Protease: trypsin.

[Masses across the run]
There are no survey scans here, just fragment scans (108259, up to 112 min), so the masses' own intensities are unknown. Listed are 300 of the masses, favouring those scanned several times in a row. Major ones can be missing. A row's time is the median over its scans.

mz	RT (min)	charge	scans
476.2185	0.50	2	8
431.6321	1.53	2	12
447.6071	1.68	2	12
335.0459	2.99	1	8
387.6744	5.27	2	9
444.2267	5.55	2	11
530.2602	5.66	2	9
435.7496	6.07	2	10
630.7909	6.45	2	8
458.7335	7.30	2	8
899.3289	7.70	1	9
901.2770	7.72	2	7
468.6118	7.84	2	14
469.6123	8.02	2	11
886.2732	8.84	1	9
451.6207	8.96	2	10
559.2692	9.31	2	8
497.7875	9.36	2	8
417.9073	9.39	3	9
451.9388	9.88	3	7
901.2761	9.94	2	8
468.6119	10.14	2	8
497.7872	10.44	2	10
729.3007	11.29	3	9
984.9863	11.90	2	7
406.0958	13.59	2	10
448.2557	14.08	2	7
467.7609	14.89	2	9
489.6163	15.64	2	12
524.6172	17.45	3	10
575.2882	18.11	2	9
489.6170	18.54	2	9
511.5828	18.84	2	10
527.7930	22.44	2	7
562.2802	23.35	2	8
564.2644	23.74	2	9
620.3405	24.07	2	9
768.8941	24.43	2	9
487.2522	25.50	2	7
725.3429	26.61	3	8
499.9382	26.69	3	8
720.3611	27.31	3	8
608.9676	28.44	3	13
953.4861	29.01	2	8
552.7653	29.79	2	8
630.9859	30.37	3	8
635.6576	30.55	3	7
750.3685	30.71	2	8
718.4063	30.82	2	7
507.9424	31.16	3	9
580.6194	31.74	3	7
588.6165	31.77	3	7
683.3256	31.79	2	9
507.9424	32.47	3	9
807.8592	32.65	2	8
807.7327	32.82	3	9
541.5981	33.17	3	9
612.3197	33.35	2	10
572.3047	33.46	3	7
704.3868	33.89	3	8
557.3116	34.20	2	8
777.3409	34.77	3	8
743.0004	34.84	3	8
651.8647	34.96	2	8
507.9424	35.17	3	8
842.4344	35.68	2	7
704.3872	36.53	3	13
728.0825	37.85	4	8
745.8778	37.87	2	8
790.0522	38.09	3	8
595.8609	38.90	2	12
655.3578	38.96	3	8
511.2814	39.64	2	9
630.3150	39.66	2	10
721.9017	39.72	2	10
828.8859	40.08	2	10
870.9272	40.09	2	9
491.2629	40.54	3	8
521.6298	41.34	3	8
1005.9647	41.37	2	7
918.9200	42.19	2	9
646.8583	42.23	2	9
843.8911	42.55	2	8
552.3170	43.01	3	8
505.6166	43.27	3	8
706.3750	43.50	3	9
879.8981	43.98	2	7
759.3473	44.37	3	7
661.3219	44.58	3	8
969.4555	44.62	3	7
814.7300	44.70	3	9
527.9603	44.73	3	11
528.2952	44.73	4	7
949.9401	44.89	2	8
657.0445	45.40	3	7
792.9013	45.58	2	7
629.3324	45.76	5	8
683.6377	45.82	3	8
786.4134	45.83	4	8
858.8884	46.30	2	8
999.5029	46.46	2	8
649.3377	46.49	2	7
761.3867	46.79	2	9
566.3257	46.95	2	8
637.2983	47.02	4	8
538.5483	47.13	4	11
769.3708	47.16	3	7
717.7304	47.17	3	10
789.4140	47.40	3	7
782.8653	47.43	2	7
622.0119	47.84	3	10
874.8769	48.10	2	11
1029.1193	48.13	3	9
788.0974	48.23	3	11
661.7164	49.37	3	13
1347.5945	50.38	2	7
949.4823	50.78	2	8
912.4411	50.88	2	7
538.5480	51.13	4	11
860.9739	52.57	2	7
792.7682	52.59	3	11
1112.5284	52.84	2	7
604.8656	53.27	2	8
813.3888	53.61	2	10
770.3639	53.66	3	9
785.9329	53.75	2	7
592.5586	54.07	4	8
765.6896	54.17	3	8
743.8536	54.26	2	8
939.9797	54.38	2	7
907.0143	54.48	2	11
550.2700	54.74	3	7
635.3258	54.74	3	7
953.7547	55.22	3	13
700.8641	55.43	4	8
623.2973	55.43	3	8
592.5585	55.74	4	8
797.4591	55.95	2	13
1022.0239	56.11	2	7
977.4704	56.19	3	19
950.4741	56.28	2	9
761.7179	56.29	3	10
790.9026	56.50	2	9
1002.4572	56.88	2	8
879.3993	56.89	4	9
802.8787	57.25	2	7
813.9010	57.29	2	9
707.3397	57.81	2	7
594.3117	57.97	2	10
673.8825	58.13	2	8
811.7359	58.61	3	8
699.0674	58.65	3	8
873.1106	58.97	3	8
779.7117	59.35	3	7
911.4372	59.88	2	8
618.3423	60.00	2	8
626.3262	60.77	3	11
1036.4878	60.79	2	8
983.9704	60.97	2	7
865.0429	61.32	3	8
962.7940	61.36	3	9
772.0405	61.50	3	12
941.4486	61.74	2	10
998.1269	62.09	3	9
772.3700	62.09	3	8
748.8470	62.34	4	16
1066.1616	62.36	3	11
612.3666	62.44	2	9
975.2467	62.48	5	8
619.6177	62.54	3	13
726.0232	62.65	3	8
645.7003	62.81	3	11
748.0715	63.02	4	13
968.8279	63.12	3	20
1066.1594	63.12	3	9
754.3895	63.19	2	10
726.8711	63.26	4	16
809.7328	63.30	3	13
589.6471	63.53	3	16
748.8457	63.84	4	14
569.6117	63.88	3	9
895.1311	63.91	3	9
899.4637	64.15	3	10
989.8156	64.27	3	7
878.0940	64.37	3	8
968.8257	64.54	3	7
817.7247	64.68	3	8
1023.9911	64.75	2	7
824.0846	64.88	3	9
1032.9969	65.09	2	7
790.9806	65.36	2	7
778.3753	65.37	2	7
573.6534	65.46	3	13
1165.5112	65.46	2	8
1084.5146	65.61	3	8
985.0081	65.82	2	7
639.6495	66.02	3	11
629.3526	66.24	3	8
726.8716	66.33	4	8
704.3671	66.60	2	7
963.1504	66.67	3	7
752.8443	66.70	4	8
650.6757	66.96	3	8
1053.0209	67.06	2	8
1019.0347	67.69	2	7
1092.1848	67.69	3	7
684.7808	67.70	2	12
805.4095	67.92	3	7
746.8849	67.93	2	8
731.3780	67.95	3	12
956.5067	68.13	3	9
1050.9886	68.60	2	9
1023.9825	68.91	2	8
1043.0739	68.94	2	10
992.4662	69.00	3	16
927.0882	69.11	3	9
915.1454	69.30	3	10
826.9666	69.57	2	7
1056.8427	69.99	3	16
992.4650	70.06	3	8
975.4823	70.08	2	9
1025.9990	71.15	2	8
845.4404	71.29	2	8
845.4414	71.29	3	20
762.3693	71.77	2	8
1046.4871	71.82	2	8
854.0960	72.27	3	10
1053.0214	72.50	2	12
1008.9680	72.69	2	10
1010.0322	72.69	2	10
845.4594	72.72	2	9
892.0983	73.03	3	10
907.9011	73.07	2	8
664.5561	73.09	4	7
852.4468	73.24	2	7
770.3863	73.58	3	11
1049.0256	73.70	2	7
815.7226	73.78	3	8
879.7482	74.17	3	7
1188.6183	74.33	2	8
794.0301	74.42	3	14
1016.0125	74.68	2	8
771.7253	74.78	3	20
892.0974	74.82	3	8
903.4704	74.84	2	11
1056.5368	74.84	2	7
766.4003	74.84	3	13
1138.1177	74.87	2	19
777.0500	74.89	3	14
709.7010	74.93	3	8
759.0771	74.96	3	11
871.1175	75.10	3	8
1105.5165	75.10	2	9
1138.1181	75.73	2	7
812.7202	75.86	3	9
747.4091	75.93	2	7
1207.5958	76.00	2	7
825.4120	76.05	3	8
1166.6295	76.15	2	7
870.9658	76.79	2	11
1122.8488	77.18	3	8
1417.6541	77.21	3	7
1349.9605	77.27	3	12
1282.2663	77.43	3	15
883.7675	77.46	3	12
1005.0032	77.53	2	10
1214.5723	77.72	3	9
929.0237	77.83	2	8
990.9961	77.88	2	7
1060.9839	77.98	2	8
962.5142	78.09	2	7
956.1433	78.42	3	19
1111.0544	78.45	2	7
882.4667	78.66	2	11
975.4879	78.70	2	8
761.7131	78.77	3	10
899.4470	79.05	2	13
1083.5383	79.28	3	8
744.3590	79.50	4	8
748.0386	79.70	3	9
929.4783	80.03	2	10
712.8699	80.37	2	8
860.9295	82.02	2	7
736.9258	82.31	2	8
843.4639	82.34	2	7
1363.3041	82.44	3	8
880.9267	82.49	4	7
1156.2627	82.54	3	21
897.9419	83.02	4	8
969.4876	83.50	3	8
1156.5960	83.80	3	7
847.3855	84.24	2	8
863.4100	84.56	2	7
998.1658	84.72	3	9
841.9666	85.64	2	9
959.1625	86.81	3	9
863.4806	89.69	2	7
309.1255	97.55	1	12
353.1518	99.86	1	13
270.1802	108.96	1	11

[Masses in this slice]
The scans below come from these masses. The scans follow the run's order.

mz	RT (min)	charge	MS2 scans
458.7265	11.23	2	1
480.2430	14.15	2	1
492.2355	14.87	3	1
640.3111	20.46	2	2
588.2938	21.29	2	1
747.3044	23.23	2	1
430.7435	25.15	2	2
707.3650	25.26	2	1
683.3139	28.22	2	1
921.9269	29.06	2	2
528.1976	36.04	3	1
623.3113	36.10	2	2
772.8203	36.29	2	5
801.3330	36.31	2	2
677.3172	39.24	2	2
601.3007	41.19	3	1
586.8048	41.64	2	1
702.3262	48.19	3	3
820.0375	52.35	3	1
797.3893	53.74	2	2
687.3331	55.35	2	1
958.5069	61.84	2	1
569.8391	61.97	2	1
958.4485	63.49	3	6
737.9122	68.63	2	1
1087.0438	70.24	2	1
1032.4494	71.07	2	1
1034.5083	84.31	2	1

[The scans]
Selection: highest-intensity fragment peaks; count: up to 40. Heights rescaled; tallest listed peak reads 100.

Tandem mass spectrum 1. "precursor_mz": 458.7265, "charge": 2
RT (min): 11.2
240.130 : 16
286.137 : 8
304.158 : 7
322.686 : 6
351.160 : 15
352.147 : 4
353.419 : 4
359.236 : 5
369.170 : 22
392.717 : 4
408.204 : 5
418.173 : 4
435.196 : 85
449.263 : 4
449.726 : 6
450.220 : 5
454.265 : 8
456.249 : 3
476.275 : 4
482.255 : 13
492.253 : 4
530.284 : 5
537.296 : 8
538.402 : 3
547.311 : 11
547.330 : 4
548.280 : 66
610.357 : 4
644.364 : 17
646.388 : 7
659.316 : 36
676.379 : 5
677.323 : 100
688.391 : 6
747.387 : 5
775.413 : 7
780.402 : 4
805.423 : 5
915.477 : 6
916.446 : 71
Potential peptides:
  [Gln->pyro-Glu]-QKELMER (confidence 99%)
Peak assignments: 677.32 y5; 435.20 y3; 916.45 parent; 548.28 y4; 659.32 y5-H2O; 369.17 b3; 240.13 b2; 351.16 b3-H2O; 482.26 b4; 304.16 y2; 449.73 parent-H2O^2; 450.22 parent-NH3^2; 805.42 y6; 418.17 y3-NH3; 352.15 b3-NH3

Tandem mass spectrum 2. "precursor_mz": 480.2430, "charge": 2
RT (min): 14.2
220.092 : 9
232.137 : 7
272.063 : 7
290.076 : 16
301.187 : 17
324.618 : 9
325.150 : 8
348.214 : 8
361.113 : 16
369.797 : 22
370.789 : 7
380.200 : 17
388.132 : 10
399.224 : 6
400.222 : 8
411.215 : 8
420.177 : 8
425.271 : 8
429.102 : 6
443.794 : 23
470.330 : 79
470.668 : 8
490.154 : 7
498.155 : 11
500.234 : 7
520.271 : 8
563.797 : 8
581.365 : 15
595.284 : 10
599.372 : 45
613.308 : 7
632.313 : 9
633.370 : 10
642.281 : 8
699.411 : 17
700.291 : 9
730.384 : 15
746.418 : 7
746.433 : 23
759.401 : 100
Potential peptides:
  AEC[Carbamidomethyl]EPLLK (confidence 95%)
Peak assignments: 759.40 y6; 470.33 y4; 599.37 y5; 380.20 y6^2; 290.08 internal-EC[Carbamidomethyl]; 361.11 b3; 581.37 y5-H2O; 700.29 b6; 490.15 b4

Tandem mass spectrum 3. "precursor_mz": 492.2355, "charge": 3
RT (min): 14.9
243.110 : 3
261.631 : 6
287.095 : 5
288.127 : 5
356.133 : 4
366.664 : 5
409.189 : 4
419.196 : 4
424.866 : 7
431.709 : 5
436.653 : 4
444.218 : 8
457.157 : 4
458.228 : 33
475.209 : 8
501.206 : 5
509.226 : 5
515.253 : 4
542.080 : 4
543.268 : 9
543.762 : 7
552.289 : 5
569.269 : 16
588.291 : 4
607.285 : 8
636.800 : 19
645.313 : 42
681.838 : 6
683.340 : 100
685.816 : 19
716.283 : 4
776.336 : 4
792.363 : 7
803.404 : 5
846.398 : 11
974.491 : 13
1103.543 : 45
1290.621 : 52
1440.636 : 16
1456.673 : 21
Potential peptides:
  NAWEKYPQGPER (confidence 99%)
Peak assignments: 683.34 y6; 1103.54 y9; 645.31 y10^2; 458.23 y4; 636.80 y10-NH3^2; 569.27 y5-NH3; 974.49 y8; 846.40 y7; 543.27 y9-H2O^2; 607.29 internal-WEKY; 444.22 internal-WEK; 543.76 y9-NH3^2; 792.36 b6; 501.21 b4; 515.25 internal-AWEK

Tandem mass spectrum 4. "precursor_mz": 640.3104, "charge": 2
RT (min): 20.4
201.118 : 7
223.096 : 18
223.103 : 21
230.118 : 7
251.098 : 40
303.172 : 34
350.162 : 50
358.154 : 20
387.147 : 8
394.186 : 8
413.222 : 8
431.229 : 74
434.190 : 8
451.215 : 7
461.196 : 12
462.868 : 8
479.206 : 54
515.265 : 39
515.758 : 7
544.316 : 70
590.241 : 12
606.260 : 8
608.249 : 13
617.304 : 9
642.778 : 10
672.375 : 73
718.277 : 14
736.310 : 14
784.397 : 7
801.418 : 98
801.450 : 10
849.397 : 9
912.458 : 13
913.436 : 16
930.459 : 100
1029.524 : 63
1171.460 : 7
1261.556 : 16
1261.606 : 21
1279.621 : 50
Potential peptides:
  SYVEEQLQAGR (confidence 99%)
Peak assignments: 930.46 y8; 801.42 y7; 431.23 y4; 672.38 y6; 544.32 y5; 1029.52 y9; 479.21 b4; 1279.62 parent; 350.16 b3; 251.10 b2; 515.27 y9^2; 303.17 y3; 223.10 a2; 913.44 y8-NH3; 736.31 b6; 912.46 y8-H2O; 608.25 b5; 590.24 b5-H2O; 461.20 b4-H2O; 849.40 b7; 413.22 y4-H2O; 387.15 internal-EEQ; 451.22 a4; 784.40 y7-NH3

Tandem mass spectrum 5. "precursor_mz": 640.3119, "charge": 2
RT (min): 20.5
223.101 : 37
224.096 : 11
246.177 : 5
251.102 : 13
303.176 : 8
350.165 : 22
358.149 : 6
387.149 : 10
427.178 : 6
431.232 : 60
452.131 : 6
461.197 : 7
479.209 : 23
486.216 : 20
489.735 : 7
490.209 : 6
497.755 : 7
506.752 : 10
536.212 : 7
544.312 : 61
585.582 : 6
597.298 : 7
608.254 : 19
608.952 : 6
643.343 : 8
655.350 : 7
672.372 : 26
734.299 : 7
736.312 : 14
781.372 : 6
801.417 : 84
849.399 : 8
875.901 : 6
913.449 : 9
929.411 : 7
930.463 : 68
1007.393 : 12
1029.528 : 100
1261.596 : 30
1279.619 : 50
Same precursor as scan 4 and at about the same time. Recurring here: scan 4's b7, y3, y4, y5, y6, y7, y8 and y9.
Potential peptides:
  SYVEEQLQAGR (confidence 99%)
Peak assignments: 1029.53 y9; 801.42 y7; 930.46 y8; 544.31 y5; 431.23 y4; 1279.62 parent; 672.37 y6; 479.21 b4; 350.17 b3; 486.22 internal-VEEQ; 608.25 b5; 736.31 b6; 251.10 b2; 387.15 internal-EEQ; 506.75 y9-NH3^2; 913.45 y8-NH3; 303.18 y3; 849.40 b7; 461.20 b4-H2O; 655.35 y6-NH3

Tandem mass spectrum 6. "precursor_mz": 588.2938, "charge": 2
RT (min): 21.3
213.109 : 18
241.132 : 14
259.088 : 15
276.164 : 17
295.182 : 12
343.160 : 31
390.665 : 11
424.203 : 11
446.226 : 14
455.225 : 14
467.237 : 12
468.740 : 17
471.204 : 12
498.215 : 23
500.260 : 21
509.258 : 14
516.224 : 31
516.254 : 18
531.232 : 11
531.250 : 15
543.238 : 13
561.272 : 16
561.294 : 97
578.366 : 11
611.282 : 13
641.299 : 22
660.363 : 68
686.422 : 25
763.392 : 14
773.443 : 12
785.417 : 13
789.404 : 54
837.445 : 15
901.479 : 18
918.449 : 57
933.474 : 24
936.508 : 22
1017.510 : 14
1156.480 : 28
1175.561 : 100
Potential peptides:
  SAVEEVGIDTR (confidence 99%)
Peak assignments: 561.29 y5; 660.36 y6; 918.45 y8; 789.40 y7; 516.22 b5; 498.22 b5-H2O; 500.26 y9-H2O^2; 276.16 y2; 259.09 internal-EE; 1017.51 y9; 509.26 y9^2

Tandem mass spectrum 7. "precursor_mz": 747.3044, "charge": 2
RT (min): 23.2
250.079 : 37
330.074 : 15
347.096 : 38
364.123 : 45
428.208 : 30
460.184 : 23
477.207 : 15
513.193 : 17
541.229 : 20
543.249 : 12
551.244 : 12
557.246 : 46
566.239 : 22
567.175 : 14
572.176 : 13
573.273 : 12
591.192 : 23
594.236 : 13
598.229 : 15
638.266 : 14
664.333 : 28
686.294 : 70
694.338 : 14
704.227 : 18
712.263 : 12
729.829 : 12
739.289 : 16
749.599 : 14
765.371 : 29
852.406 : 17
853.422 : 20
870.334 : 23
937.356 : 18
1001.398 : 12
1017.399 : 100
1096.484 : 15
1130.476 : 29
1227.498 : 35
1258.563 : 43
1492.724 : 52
Potential peptides:
  LADQEESDEINAC[Carbamidomethyl] (confidence 80%)
Peak assignments: 1017.40 b9; 686.29 b6; 557.25 b5; 364.12 y3; 347.10 y3-NH3; 250.08 y2; 1227.50 b11-NH3; 428.21 b4; 1130.48 b10; 460.18 y4-NH3; 870.33 b8-H2O; 937.36 y8; 477.21 y4

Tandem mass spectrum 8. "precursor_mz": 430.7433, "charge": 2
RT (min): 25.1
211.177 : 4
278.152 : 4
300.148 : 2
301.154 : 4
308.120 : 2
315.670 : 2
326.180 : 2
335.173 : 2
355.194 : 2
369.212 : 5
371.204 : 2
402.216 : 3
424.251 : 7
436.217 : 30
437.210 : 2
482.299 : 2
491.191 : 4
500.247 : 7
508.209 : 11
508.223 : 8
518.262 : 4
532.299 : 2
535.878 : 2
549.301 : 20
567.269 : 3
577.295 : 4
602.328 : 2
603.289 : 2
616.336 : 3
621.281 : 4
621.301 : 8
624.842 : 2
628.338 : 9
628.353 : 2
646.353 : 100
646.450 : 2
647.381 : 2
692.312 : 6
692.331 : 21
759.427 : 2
Potential peptides:
  TLPLTGMK (confidence 90%)
Peak assignments: 646.35 y6; 436.22 y4; 549.30 y5; 500.25 internal-PLTGM; 369.21 internal-PLTG; 278.15 y2; 335.17 y3; 628.35 y6-H2O; 759.43 y7

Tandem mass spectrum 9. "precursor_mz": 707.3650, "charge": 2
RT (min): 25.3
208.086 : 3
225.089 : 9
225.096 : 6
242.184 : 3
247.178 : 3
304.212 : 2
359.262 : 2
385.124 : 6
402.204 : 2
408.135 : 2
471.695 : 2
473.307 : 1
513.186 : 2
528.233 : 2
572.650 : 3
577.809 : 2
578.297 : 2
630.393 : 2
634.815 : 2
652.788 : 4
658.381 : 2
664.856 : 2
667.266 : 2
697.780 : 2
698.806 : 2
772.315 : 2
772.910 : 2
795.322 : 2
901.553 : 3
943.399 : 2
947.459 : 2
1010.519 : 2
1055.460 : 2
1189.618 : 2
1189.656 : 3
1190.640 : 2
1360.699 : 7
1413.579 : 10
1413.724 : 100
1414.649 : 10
Potential peptides:
  SHC[Carbamidomethyl]QPGQFIIVK (confidence 80%)
Peak assignments: 1413.72 parent; 385.12 b3; 225.10 b2; 901.55 y8; 1189.66 y10; 359.26 y3; 471.70 b8^2; 1055.46 b9; 528.23 b9^2; 795.32 b7; 513.19 b4; 667.27 b6

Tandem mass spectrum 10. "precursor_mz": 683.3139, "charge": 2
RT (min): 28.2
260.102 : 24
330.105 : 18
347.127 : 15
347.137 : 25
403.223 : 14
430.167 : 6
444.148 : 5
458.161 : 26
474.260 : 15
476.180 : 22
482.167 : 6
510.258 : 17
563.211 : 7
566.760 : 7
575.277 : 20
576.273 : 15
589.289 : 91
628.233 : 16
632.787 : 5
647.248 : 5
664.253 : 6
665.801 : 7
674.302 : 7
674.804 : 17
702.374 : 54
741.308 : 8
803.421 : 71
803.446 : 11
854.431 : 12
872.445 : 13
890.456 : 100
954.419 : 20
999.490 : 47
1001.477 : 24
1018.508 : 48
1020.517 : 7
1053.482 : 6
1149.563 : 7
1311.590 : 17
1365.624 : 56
Potential peptides:
  ETM[Oxidation]QSALDAEVR (confidence 55%)
Peak assignments: 589.29 y5; 1365.62 parent; 702.37 y6; 674.80 parent-NH3^2; 474.26 y4; 403.22 y3; 674.30 parent-H2O^2; 664.25 b6

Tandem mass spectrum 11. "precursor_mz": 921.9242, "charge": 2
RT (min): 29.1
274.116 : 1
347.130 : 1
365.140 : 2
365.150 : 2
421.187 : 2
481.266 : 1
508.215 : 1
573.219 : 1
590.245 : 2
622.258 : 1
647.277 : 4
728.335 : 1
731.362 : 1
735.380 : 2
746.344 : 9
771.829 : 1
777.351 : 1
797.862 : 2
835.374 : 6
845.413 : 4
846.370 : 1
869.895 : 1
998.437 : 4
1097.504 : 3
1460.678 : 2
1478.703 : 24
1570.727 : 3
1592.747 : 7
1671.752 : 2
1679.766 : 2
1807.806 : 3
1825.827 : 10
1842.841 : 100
Potential peptides:
  YSNPQGVVYSDETVER (confidence 99%)
Peak assignments: 1842.84 parent; 1478.70 y13; 746.34 b7; 1592.75 y14; 835.37 y7; 998.44 y8; 845.41 b8; 647.28 b6; 1097.50 y9; 590.25 b5; 365.14 b3; 1460.68 y13-H2O; 1679.77 y15; 728.34 b7-H2O; 573.22 b5-NH3; 347.13 b3-H2O

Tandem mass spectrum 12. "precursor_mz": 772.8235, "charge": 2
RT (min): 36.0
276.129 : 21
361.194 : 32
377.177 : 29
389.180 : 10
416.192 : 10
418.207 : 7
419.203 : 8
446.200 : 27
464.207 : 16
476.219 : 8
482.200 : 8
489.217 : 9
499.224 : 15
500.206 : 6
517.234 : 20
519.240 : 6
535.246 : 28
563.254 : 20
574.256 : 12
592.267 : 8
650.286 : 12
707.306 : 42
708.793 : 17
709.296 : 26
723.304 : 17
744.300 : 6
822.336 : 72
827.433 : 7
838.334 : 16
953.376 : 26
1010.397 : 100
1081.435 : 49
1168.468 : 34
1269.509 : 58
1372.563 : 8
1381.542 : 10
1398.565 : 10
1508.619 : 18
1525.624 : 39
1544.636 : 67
Potential peptides:
  GAFTSAGMDGSSDWR (confidence 99%)
Peak assignments: 1010.40 y9; 822.34 y7; 1544.64 parent; 1269.51 y12; 1081.44 y10; 707.31 y6; 1168.47 y11; 361.19 y2; 377.18 b4; 535.25 b6; 446.20 b5-H2O; 953.38 y8; 709.30 y13^2 iso1; 276.13 b3; 517.23 b6-H2O; 563.25 y4; 723.30 b8; 708.79 y13^2; 838.33 b9; 464.21 b5; 574.26 b7-H2O; 650.29 y5; 1398.57 y13-H2O; 476.22 y3; 592.27 b7; 744.30 y14^2

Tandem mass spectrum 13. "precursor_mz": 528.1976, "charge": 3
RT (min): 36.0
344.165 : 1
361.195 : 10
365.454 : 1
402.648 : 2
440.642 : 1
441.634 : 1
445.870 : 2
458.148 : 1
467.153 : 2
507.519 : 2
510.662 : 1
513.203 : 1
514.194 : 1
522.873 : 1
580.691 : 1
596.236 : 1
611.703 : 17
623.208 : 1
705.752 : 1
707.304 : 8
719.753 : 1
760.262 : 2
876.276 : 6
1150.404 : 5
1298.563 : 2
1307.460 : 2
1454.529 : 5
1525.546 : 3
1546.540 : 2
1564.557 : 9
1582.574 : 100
Potential peptides:
  GAFTSAGMDGSSDWR + a calcium ion in place of two protons (+37.947 Da) (site open) (confidence 40%)
Peak assignments: 1582.57 parent; 361.20 y2; 707.30 y6; 876.28 b9; 1454.53 y13; 1525.55 y14; 1307.46 y12; 344.17 y2-NH3

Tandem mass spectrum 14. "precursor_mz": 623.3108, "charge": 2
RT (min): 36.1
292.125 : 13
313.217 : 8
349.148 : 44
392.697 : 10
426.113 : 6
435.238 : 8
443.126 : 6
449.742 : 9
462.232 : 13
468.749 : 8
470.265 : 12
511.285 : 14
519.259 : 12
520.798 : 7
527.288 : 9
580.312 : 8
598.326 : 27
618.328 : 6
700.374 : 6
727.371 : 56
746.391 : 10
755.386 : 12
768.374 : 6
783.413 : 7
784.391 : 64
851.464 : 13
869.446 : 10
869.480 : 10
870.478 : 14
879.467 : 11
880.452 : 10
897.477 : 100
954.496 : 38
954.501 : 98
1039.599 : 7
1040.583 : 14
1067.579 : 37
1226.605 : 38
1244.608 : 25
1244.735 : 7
Potential peptides:
  ARELGAEGIGLC[Carbamidomethyl] (confidence 99%)
Peak assignments: 897.48 b9; 954.50 b10; 784.39 b8; 727.37 b7; 349.15 y3; 1067.58 b11; 598.33 b6; 292.13 y2; 462.23 y4; 470.27 b4; 519.26 y5; 879.47 b9-H2O; 880.45 b9-NH3; 392.70 b8^2; 869.48 a9; 527.29 b5; 580.31 b6-H2O; 468.75 b10-H2O^2

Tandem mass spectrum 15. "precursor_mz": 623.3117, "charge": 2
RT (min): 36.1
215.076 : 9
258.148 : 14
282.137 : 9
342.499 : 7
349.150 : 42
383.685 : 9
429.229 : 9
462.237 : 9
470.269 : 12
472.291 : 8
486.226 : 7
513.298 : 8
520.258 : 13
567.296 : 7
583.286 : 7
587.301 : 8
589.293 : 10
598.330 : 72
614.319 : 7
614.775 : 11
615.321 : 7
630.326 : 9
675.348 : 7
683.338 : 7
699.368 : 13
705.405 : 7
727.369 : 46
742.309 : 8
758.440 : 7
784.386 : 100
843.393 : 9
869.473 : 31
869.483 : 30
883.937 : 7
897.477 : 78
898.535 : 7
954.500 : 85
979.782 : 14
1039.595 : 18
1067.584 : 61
The same precursor as scan 14 and at about the same time. The peaks in common include that scan's b6, b7, b8, b9, b10, b11, y3 and y4.
Potential peptides:
  ARELGAEGIGLC[Carbamidomethyl] (confidence 99%)
Peak assignments: 784.39 b8; 954.50 b10; 897.48 b9; 598.33 b6; 1067.58 b11; 727.37 b7; 349.15 y3; 869.48 a9; 470.27 b4; 462.24 y4; 614.32 parent-H2O^2

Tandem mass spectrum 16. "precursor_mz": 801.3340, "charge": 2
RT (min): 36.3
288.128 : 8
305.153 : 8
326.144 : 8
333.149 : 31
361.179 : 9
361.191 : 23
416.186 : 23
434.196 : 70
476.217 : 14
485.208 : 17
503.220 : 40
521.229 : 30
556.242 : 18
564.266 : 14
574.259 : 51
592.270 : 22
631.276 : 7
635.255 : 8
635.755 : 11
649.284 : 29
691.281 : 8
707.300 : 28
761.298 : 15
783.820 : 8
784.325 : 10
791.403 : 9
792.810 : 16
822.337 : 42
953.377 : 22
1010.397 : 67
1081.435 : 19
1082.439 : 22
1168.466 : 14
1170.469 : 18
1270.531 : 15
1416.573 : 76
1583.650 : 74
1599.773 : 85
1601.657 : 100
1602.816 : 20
Compared with scan 12, this peptide measures about 57.02 Da heavier. The peaks in common include that scan's y2, y3, y6, y7, y8, y9, y10 and y11. Moved by the same mass: that scan's b3 to 333.15, b4 to 434.20, b5 to 521.23, b6 to 592.27, b7 to 649.28.
Potential peptides:
  [Carbamidomethyl]-GAFTSAGMDGSSDWR (confidence 75%)
Peak assignments: 1601.66 parent; 1416.57 y13; 434.20 b4; 1010.40 y9; 574.26 b6-H2O; 822.34 y7; 503.22 b5-H2O; 333.15 b3; 521.23 b5; 649.28 b7; 707.30 y6; 416.19 b4-H2O; 361.19 y2; 592.27 b6; 1082.44 y10 iso1; 953.38 y8; 1081.44 y10; 792.81 parent-NH3^2; 1168.47 y11; 476.22 y3; 635.76 y12^2 iso1; 305.15 a3; 635.26 y12^2; 631.28 b7-H2O

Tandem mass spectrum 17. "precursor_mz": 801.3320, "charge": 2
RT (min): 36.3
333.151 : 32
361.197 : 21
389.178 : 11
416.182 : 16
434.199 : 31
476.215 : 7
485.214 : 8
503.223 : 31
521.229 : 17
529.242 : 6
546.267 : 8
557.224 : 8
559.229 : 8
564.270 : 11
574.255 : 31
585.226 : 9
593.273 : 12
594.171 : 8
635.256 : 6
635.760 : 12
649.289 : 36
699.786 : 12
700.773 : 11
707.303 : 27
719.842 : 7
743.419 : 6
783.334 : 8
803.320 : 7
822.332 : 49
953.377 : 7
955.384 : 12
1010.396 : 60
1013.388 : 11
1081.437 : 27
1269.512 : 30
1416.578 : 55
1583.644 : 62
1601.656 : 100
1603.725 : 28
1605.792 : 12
Relative to scan 12, this peptide measures about 57.02 Da heavier. Shared peaks include that scan's y2, y3, y6, y7, y8, y9, y10 and y12. Moved by the same mass: scan 12's b3 to 333.15, b4 to 434.20, b5 to 521.23, b7 to 649.29.
Potential peptides:
  [Carbamidomethyl]-GAFTSAGMDGSSDWR (confidence 75%)
Peak assignments: 1601.66 parent; 1010.40 y9; 1416.58 y13; 822.33 y7; 649.29 b7; 333.15 b3; 434.20 b4; 503.22 b5-H2O; 574.26 b6-H2O; 1269.51 y12; 707.30 y6; 1081.44 y10; 361.20 y2; 521.23 b5; 416.18 b4-H2O; 699.79 y13-H2O^2; 953.38 y8; 476.22 y3; 635.26 y12^2

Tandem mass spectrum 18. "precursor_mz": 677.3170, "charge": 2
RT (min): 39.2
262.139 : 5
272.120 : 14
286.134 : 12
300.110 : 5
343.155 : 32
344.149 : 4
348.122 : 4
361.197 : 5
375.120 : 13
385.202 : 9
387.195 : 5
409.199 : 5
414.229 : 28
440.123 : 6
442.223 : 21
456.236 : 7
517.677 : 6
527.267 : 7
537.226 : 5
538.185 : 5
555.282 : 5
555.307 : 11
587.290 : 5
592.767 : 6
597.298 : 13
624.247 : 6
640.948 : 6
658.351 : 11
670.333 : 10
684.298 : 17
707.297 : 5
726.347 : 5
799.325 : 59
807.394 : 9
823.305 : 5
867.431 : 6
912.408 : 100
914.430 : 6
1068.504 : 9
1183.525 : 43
Potential peptides:
  AVDGVLDYC[Carbamidomethyl]VDK (confidence 99%)
Peak assignments: 912.41 y7; 799.33 y6; 1183.53 y10; 343.16 b4; 414.23 a5; 442.22 b5; 684.30 y5; 272.12 internal-VDG; 286.13 b3; 555.31 b6; 670.33 b7; 1068.50 y9; 262.14 y2

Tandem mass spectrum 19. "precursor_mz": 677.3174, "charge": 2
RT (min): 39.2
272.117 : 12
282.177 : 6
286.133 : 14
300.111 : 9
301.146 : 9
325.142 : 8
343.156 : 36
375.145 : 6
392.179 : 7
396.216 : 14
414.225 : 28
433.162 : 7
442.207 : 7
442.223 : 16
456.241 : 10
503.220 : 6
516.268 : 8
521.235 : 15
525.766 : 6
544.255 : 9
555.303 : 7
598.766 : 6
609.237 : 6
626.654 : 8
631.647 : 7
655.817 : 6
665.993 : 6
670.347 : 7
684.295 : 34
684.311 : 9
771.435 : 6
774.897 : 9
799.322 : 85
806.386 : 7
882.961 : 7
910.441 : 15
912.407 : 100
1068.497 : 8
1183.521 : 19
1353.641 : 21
Same precursor as scan 18 and at about the same time. Shared peaks include that scan's b4, b5, b6, y5, y6, y7, y9 and y10.
Potential peptides:
  AVDGVLDYC[Carbamidomethyl]VDK (confidence 99%)
Peak assignments: 912.41 y7; 799.32 y6; 343.16 b4; 684.30 y5; 1183.52 y10; 442.22 b5; 521.24 y4; 286.13 b3; 1068.50 y9; 325.14 b4-H2O; 392.18 internal-LDY; 555.30 b6; 503.22 y4-H2O

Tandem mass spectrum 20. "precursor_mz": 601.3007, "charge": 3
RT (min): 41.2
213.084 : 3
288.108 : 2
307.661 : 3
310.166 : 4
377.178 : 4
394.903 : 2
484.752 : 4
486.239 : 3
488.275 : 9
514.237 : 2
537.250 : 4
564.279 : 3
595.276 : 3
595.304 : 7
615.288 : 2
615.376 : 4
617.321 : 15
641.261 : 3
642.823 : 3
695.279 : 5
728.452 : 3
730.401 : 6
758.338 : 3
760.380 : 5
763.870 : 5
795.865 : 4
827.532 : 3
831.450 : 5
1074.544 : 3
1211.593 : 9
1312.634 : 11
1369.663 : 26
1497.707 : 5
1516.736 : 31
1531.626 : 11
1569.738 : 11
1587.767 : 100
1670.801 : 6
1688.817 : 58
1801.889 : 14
Potential peptides:
  LTAFGTHENTLEAIER (confidence 99%)
Peak assignments: 1587.77 y14; 1688.82 y15; 1516.74 y13; 1369.66 y12; 617.32 y5; 1801.89 parent; 1569.74 y14-H2O; 1312.63 y11; 488.28 y4; 1211.59 y10; 595.30 parent-H2O^3; 1670.80 y15-H2O; 730.40 y6; 831.45 y7; 377.18 internal-TAFG; 1074.54 y9; 486.24 b9^2

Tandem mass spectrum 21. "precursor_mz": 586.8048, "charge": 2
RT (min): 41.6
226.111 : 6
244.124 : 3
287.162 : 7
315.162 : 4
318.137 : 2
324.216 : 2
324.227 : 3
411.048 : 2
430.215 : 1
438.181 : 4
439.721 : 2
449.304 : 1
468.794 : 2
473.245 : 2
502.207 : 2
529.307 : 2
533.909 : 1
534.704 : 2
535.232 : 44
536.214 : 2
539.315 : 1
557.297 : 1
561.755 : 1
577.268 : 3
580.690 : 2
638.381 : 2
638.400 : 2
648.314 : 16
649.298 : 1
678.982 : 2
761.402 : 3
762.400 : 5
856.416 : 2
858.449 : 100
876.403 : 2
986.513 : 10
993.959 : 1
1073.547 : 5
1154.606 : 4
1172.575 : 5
Potential peptides:
  VSGAPLLPC[Carbamidomethyl]MK (confidence 99%)
Peak assignments: 858.45 y7; 535.23 y4; 648.31 y5; 986.51 y9; 1073.55 y10; 315.16 b4; 438.18 y3; 324.23 internal-PLL; 244.12 b3; 761.40 y6; 638.38 b7; 502.21 internal-LPC[Carbamidomethyl]M

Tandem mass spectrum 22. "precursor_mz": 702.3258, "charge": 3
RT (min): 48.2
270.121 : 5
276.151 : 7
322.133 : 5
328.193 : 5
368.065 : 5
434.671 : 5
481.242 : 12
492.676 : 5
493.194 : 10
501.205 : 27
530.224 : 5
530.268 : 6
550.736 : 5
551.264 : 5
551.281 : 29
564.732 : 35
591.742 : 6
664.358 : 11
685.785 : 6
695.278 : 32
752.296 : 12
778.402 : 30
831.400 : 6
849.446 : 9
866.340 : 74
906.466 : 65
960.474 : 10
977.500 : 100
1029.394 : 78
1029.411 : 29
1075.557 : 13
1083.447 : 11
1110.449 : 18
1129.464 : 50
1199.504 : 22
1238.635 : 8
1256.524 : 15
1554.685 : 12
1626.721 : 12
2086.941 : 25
Potential peptides:
  RYDMEGNYVAGANIAGFEK (confidence 99%)
Peak assignments: 977.50 y10; 866.34 b7; 906.47 y9; 564.73 b9^2; 695.28 b5; 778.40 y7; 1029.41 b8; 551.28 y5; 1199.50 b10; 1110.45 b9-H2O; 1256.52 b11; 752.30 b6; 1554.69 b14; 664.36 y6; 960.47 y10-NH3; 849.45 y8; 276.15 y2; 591.74 b10-NH3^2; 530.27 y11-NH3^2

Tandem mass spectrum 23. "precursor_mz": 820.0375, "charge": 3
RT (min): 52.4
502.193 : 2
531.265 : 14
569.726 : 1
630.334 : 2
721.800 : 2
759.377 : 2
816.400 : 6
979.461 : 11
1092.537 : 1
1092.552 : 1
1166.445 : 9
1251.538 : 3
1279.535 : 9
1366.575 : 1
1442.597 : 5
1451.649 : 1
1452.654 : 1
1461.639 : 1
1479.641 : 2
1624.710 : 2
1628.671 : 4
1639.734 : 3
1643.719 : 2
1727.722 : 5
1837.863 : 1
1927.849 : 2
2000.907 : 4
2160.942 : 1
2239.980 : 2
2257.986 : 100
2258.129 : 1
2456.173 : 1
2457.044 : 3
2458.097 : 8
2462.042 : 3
Potential peptides:
  SIPC[Carbamidomethyl]YGTTHADYIYGEVPC[Carbamidomethyl]VR (confidence 98%)
Peak assignments: 2257.99 y19; 531.27 y4; 979.46 y8; 2458.10 parent; 816.40 y7; 2000.91 y17; 1927.85 b17; 630.33 y5; 1479.64 b13; 759.38 y6; 1624.71 b14-H2O; 2239.98 y19-H2O; 1366.58 b12; 2160.94 y18; 1452.65 a13 iso1; 1837.86 y16; 1451.65 a13; 1461.64 b13-H2O; 1092.55 y9

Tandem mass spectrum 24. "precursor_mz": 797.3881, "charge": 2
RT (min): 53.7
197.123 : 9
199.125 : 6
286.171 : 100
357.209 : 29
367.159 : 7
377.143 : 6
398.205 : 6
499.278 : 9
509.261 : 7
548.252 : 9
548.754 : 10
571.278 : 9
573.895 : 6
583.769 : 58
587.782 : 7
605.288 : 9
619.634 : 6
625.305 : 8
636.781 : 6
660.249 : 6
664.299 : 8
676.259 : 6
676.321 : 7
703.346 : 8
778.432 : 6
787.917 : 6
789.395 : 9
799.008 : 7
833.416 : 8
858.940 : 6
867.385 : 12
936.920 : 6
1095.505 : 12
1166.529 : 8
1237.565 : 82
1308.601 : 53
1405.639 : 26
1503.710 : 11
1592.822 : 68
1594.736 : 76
Potential peptides:
  AFEEKFDVEAAAPVA (confidence 99%)
Peak assignments: 286.17 y3; 1237.57 b11; 583.77 b10^2; 1308.60 b12; 357.21 y4; 1405.64 b13; 1095.51 b9; 867.39 b7; 548.75 b9^2 iso1; 605.29 b5; 548.25 b9^2; 499.28 y6; 703.35 b13^2; 1166.53 b10

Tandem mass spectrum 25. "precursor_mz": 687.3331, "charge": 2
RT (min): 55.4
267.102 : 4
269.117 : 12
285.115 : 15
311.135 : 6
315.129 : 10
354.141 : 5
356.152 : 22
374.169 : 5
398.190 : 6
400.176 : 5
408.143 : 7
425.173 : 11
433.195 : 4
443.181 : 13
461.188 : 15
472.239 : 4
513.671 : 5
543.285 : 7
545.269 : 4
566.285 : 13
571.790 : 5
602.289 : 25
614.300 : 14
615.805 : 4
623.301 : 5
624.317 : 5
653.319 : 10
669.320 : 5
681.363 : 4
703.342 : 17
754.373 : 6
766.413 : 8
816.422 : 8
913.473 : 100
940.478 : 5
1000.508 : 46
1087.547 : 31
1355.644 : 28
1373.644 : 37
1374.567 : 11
Potential peptides:
  GASASSPLTGFLHE (confidence 99%)
Peak assignments: 913.47 y8; 1000.51 y9; 1087.55 y10; 602.29 y5; 356.15 b5-H2O; 703.34 y6; 285.12 y2; 614.30 y12-H2O^2; 443.18 b6-H2O; 653.32 b8-H2O; 816.42 y7; 754.37 b9-H2O; 623.30 y12^2; 374.17 b5; 545.27 y4

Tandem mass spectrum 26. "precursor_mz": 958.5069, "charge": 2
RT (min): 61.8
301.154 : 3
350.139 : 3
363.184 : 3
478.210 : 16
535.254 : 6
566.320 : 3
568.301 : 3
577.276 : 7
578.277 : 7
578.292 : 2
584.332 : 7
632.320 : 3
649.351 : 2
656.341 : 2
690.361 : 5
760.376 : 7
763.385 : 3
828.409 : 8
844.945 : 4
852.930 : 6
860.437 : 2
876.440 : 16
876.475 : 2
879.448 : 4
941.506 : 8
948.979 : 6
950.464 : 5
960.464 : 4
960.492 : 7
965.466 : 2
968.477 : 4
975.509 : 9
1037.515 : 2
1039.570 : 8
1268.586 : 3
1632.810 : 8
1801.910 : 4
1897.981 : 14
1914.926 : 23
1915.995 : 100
Potential peptides:
  IVATNSNQIVWIVDESK (confidence 99%)
Peak assignments: 1916.00 parent; 478.21 y4; 876.44 y7; 975.51 y8; 1632.81 y14; 828.41 b8; 941.51 b9; 577.28 y5; 690.36 y6; 568.30 b6-H2O; 363.18 y3

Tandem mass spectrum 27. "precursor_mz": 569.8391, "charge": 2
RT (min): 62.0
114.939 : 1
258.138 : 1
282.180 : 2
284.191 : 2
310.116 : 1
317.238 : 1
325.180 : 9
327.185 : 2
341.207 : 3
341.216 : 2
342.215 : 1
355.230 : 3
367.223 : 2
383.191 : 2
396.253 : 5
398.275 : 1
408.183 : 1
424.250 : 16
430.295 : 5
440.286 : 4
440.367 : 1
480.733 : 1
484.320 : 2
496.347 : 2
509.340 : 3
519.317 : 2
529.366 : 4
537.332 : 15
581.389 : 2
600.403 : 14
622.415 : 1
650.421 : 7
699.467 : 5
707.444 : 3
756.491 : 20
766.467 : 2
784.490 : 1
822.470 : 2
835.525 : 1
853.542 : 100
Potential peptides:
  GDIPGVAVILGK (confidence 99%)
Peak assignments: 853.54 y9; 756.49 y8; 424.25 internal-PGVAV; 537.33 internal-PGVAVI; 600.40 y6; 699.47 y7; 430.30 y4; 529.37 y5; 822.47 b9; 383.19 b4; 258.14 a3

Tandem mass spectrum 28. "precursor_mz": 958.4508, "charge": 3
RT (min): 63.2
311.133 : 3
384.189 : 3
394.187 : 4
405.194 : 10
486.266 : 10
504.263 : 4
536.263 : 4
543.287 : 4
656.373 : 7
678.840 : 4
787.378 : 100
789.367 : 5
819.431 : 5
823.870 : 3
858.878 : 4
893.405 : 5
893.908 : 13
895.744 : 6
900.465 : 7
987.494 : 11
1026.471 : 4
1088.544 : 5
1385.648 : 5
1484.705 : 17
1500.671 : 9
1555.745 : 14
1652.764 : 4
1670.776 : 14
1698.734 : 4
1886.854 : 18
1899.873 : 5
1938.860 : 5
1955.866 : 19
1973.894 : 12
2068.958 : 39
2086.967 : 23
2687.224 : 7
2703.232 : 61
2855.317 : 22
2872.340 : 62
Potential peptides:
  GLPAFGIYGHDVQEADDTSIPADVEEK (confidence 99%)
Peak assignments: 787.38 y7; 2703.23 y25; 2068.96 b20-H2O; 2086.97 b20; 1955.87 b19-H2O; 1886.85 b18; 1484.71 b14; 1555.75 b15; 1670.78 b16; 1973.89 b19; 987.49 y9; 405.19 y3; 486.27 b5; 1500.67 y14-H2O; 900.47 y8; 656.37 b7; 819.43 b8; 893.41 b17^2; 1088.54 y10; 1652.76 b16-H2O; 536.26 y10-NH3^2; 394.19 y7^2; 543.29 b6; 504.26 y4; 823.87 y15^2

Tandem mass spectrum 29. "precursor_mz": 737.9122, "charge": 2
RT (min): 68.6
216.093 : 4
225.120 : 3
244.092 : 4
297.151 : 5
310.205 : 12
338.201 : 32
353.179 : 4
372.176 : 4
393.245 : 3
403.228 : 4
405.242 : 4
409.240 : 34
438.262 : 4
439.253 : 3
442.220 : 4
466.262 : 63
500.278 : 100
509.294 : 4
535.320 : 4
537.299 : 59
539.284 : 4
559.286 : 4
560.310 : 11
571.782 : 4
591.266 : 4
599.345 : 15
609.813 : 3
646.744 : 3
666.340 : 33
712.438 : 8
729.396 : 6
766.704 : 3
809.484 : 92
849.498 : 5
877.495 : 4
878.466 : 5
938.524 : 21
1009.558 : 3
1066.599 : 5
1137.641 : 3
Potential peptides:
  [Gln->pyro-Glu]-QLIAGAEPLVPGAAGK (confidence 99%)
Peak assignments: 500.28 y6; 809.48 y9; 466.26 b5; 537.30 b6; 409.24 b4; 666.34 b7; 338.20 b3; 938.52 y10; 599.35 y7; 310.21 a3; 560.31 y13-H2O^2; 712.44 y8; 729.40 parent-NH3^2; 1066.60 y12; 297.15 internal-PGAA; 403.23 y5; 405.24 y9^2; 535.32 internal-PLVPGA; 1009.56 y11; 225.12 b2; 1137.64 y13; 439.25 internal-EPLV

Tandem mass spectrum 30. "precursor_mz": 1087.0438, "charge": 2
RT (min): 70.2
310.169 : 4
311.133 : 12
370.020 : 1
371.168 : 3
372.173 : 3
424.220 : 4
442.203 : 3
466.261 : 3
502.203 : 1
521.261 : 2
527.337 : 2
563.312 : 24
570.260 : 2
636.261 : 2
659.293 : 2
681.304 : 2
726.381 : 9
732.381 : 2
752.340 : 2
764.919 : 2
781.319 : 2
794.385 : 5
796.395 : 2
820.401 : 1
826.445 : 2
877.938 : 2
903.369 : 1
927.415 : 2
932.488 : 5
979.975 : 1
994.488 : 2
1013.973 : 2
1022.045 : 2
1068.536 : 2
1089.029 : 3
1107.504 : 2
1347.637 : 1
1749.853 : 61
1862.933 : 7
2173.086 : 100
Potential peptides:
  YFIPC[Carbamidomethyl]IAQGGPGSVYPGVYK (confidence 90%)
Peak assignments: 1749.85 y17; 563.31 y5; 311.13 b2; 726.38 y6; 1862.93 y18; 794.39 b6; 310.17 y2; 424.22 b3; 466.26 y4; 1107.50 b10; 681.30 b5

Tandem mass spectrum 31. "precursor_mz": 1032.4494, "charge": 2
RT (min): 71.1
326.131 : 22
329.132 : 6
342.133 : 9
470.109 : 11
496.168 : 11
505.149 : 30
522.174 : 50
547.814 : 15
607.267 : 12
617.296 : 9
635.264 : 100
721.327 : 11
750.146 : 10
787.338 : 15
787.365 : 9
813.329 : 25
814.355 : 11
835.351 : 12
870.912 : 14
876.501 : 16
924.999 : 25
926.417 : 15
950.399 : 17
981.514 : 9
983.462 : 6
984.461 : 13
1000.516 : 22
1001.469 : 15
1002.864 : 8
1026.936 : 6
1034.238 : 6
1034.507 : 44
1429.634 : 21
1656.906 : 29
Potential peptides:
  DQYDLPDYAGIMDQYEK (confidence 90%)
Peak assignments: 635.26 b5; 522.17 b4; 505.15 b4-NH3; 813.33 y6; 1429.63 y12; 926.42 y7; 607.27 a5; 983.46 y8

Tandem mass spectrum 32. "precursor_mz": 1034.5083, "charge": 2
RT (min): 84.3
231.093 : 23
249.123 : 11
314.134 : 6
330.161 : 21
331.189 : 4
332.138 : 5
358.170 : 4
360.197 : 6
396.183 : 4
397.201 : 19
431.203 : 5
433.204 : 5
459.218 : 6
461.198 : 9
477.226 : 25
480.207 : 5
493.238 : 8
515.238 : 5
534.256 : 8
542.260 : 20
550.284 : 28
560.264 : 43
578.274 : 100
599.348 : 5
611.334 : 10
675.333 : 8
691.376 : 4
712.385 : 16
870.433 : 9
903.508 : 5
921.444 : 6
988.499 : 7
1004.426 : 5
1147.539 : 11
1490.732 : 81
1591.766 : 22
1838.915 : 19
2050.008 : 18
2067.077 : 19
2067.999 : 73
Potential peptides:
  TEVFTPFVC[Carbamidomethyl]GAFTTLYSK (confidence 90%)
Peak assignments: 578.27 b5; 1490.73 y13; 2068.00 parent; 560.26 b5-H2O; 550.28 a5; 477.23 b4; 231.09 b2; 1591.77 y14; 330.16 b3; 397.20 y3; 712.39 y6; 249.12 internal-FT; 1147.54 y10; 611.33 y5; 493.24 internal-FTPF; 675.33 b6; 921.44 b8; 459.22 b4-H2O

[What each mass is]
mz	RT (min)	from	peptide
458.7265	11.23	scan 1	[Gln->pyro-Glu]-QKELMER
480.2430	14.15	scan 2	AEC[Carbamidomethyl]EPLLK
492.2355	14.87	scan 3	NAWEKYPQGPER
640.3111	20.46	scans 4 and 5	SYVEEQLQAGR
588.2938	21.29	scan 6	SAVEEVGIDTR
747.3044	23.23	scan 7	LADQEESDEINAC[Carbamidomethyl] (uncertain)
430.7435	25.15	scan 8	TLPLTGMK
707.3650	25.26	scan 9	SHC[Carbamidomethyl]QPGQFIIVK (uncertain)
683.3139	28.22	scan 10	ETM[Oxidation]QSALDAEVR (uncertain)
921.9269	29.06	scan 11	YSNPQGVVYSDETVER
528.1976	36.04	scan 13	GAFTSAGMDGSSDWR + a calcium ion in place of two protons (+37.947 Da) (site open) (only a guess)
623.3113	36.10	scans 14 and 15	ARELGAEGIGLC[Carbamidomethyl]
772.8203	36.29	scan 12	GAFTSAGMDGSSDWR
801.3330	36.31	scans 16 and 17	[Carbamidomethyl]-GAFTSAGMDGSSDWR (uncertain)
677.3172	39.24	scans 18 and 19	AVDGVLDYC[Carbamidomethyl]VDK
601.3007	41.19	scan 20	LTAFGTHENTLEAIER
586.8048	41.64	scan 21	VSGAPLLPC[Carbamidomethyl]MK
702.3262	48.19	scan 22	RYDMEGNYVAGANIAGFEK
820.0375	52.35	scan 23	SIPC[Carbamidomethyl]YGTTHADYIYGEVPC[Carbamidomethyl]VR
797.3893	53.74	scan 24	AFEEKFDVEAAAPVA
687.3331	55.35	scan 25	GASASSPLTGFLHE
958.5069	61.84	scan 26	IVATNSNQIVWIVDESK
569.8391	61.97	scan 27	GDIPGVAVILGK
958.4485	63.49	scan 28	GLPAFGIYGHDVQEADDTSIPADVEEK
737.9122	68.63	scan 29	[Gln->pyro-Glu]-QLIAGAEPLVPGAAGK
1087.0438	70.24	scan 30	YFIPC[Carbamidomethyl]IAQGGPGSVYPGVYK
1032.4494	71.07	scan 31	DQYDLPDYAGIMDQYEK
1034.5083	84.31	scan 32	TEVFTPFVC[Carbamidomethyl]GAFTTLYSK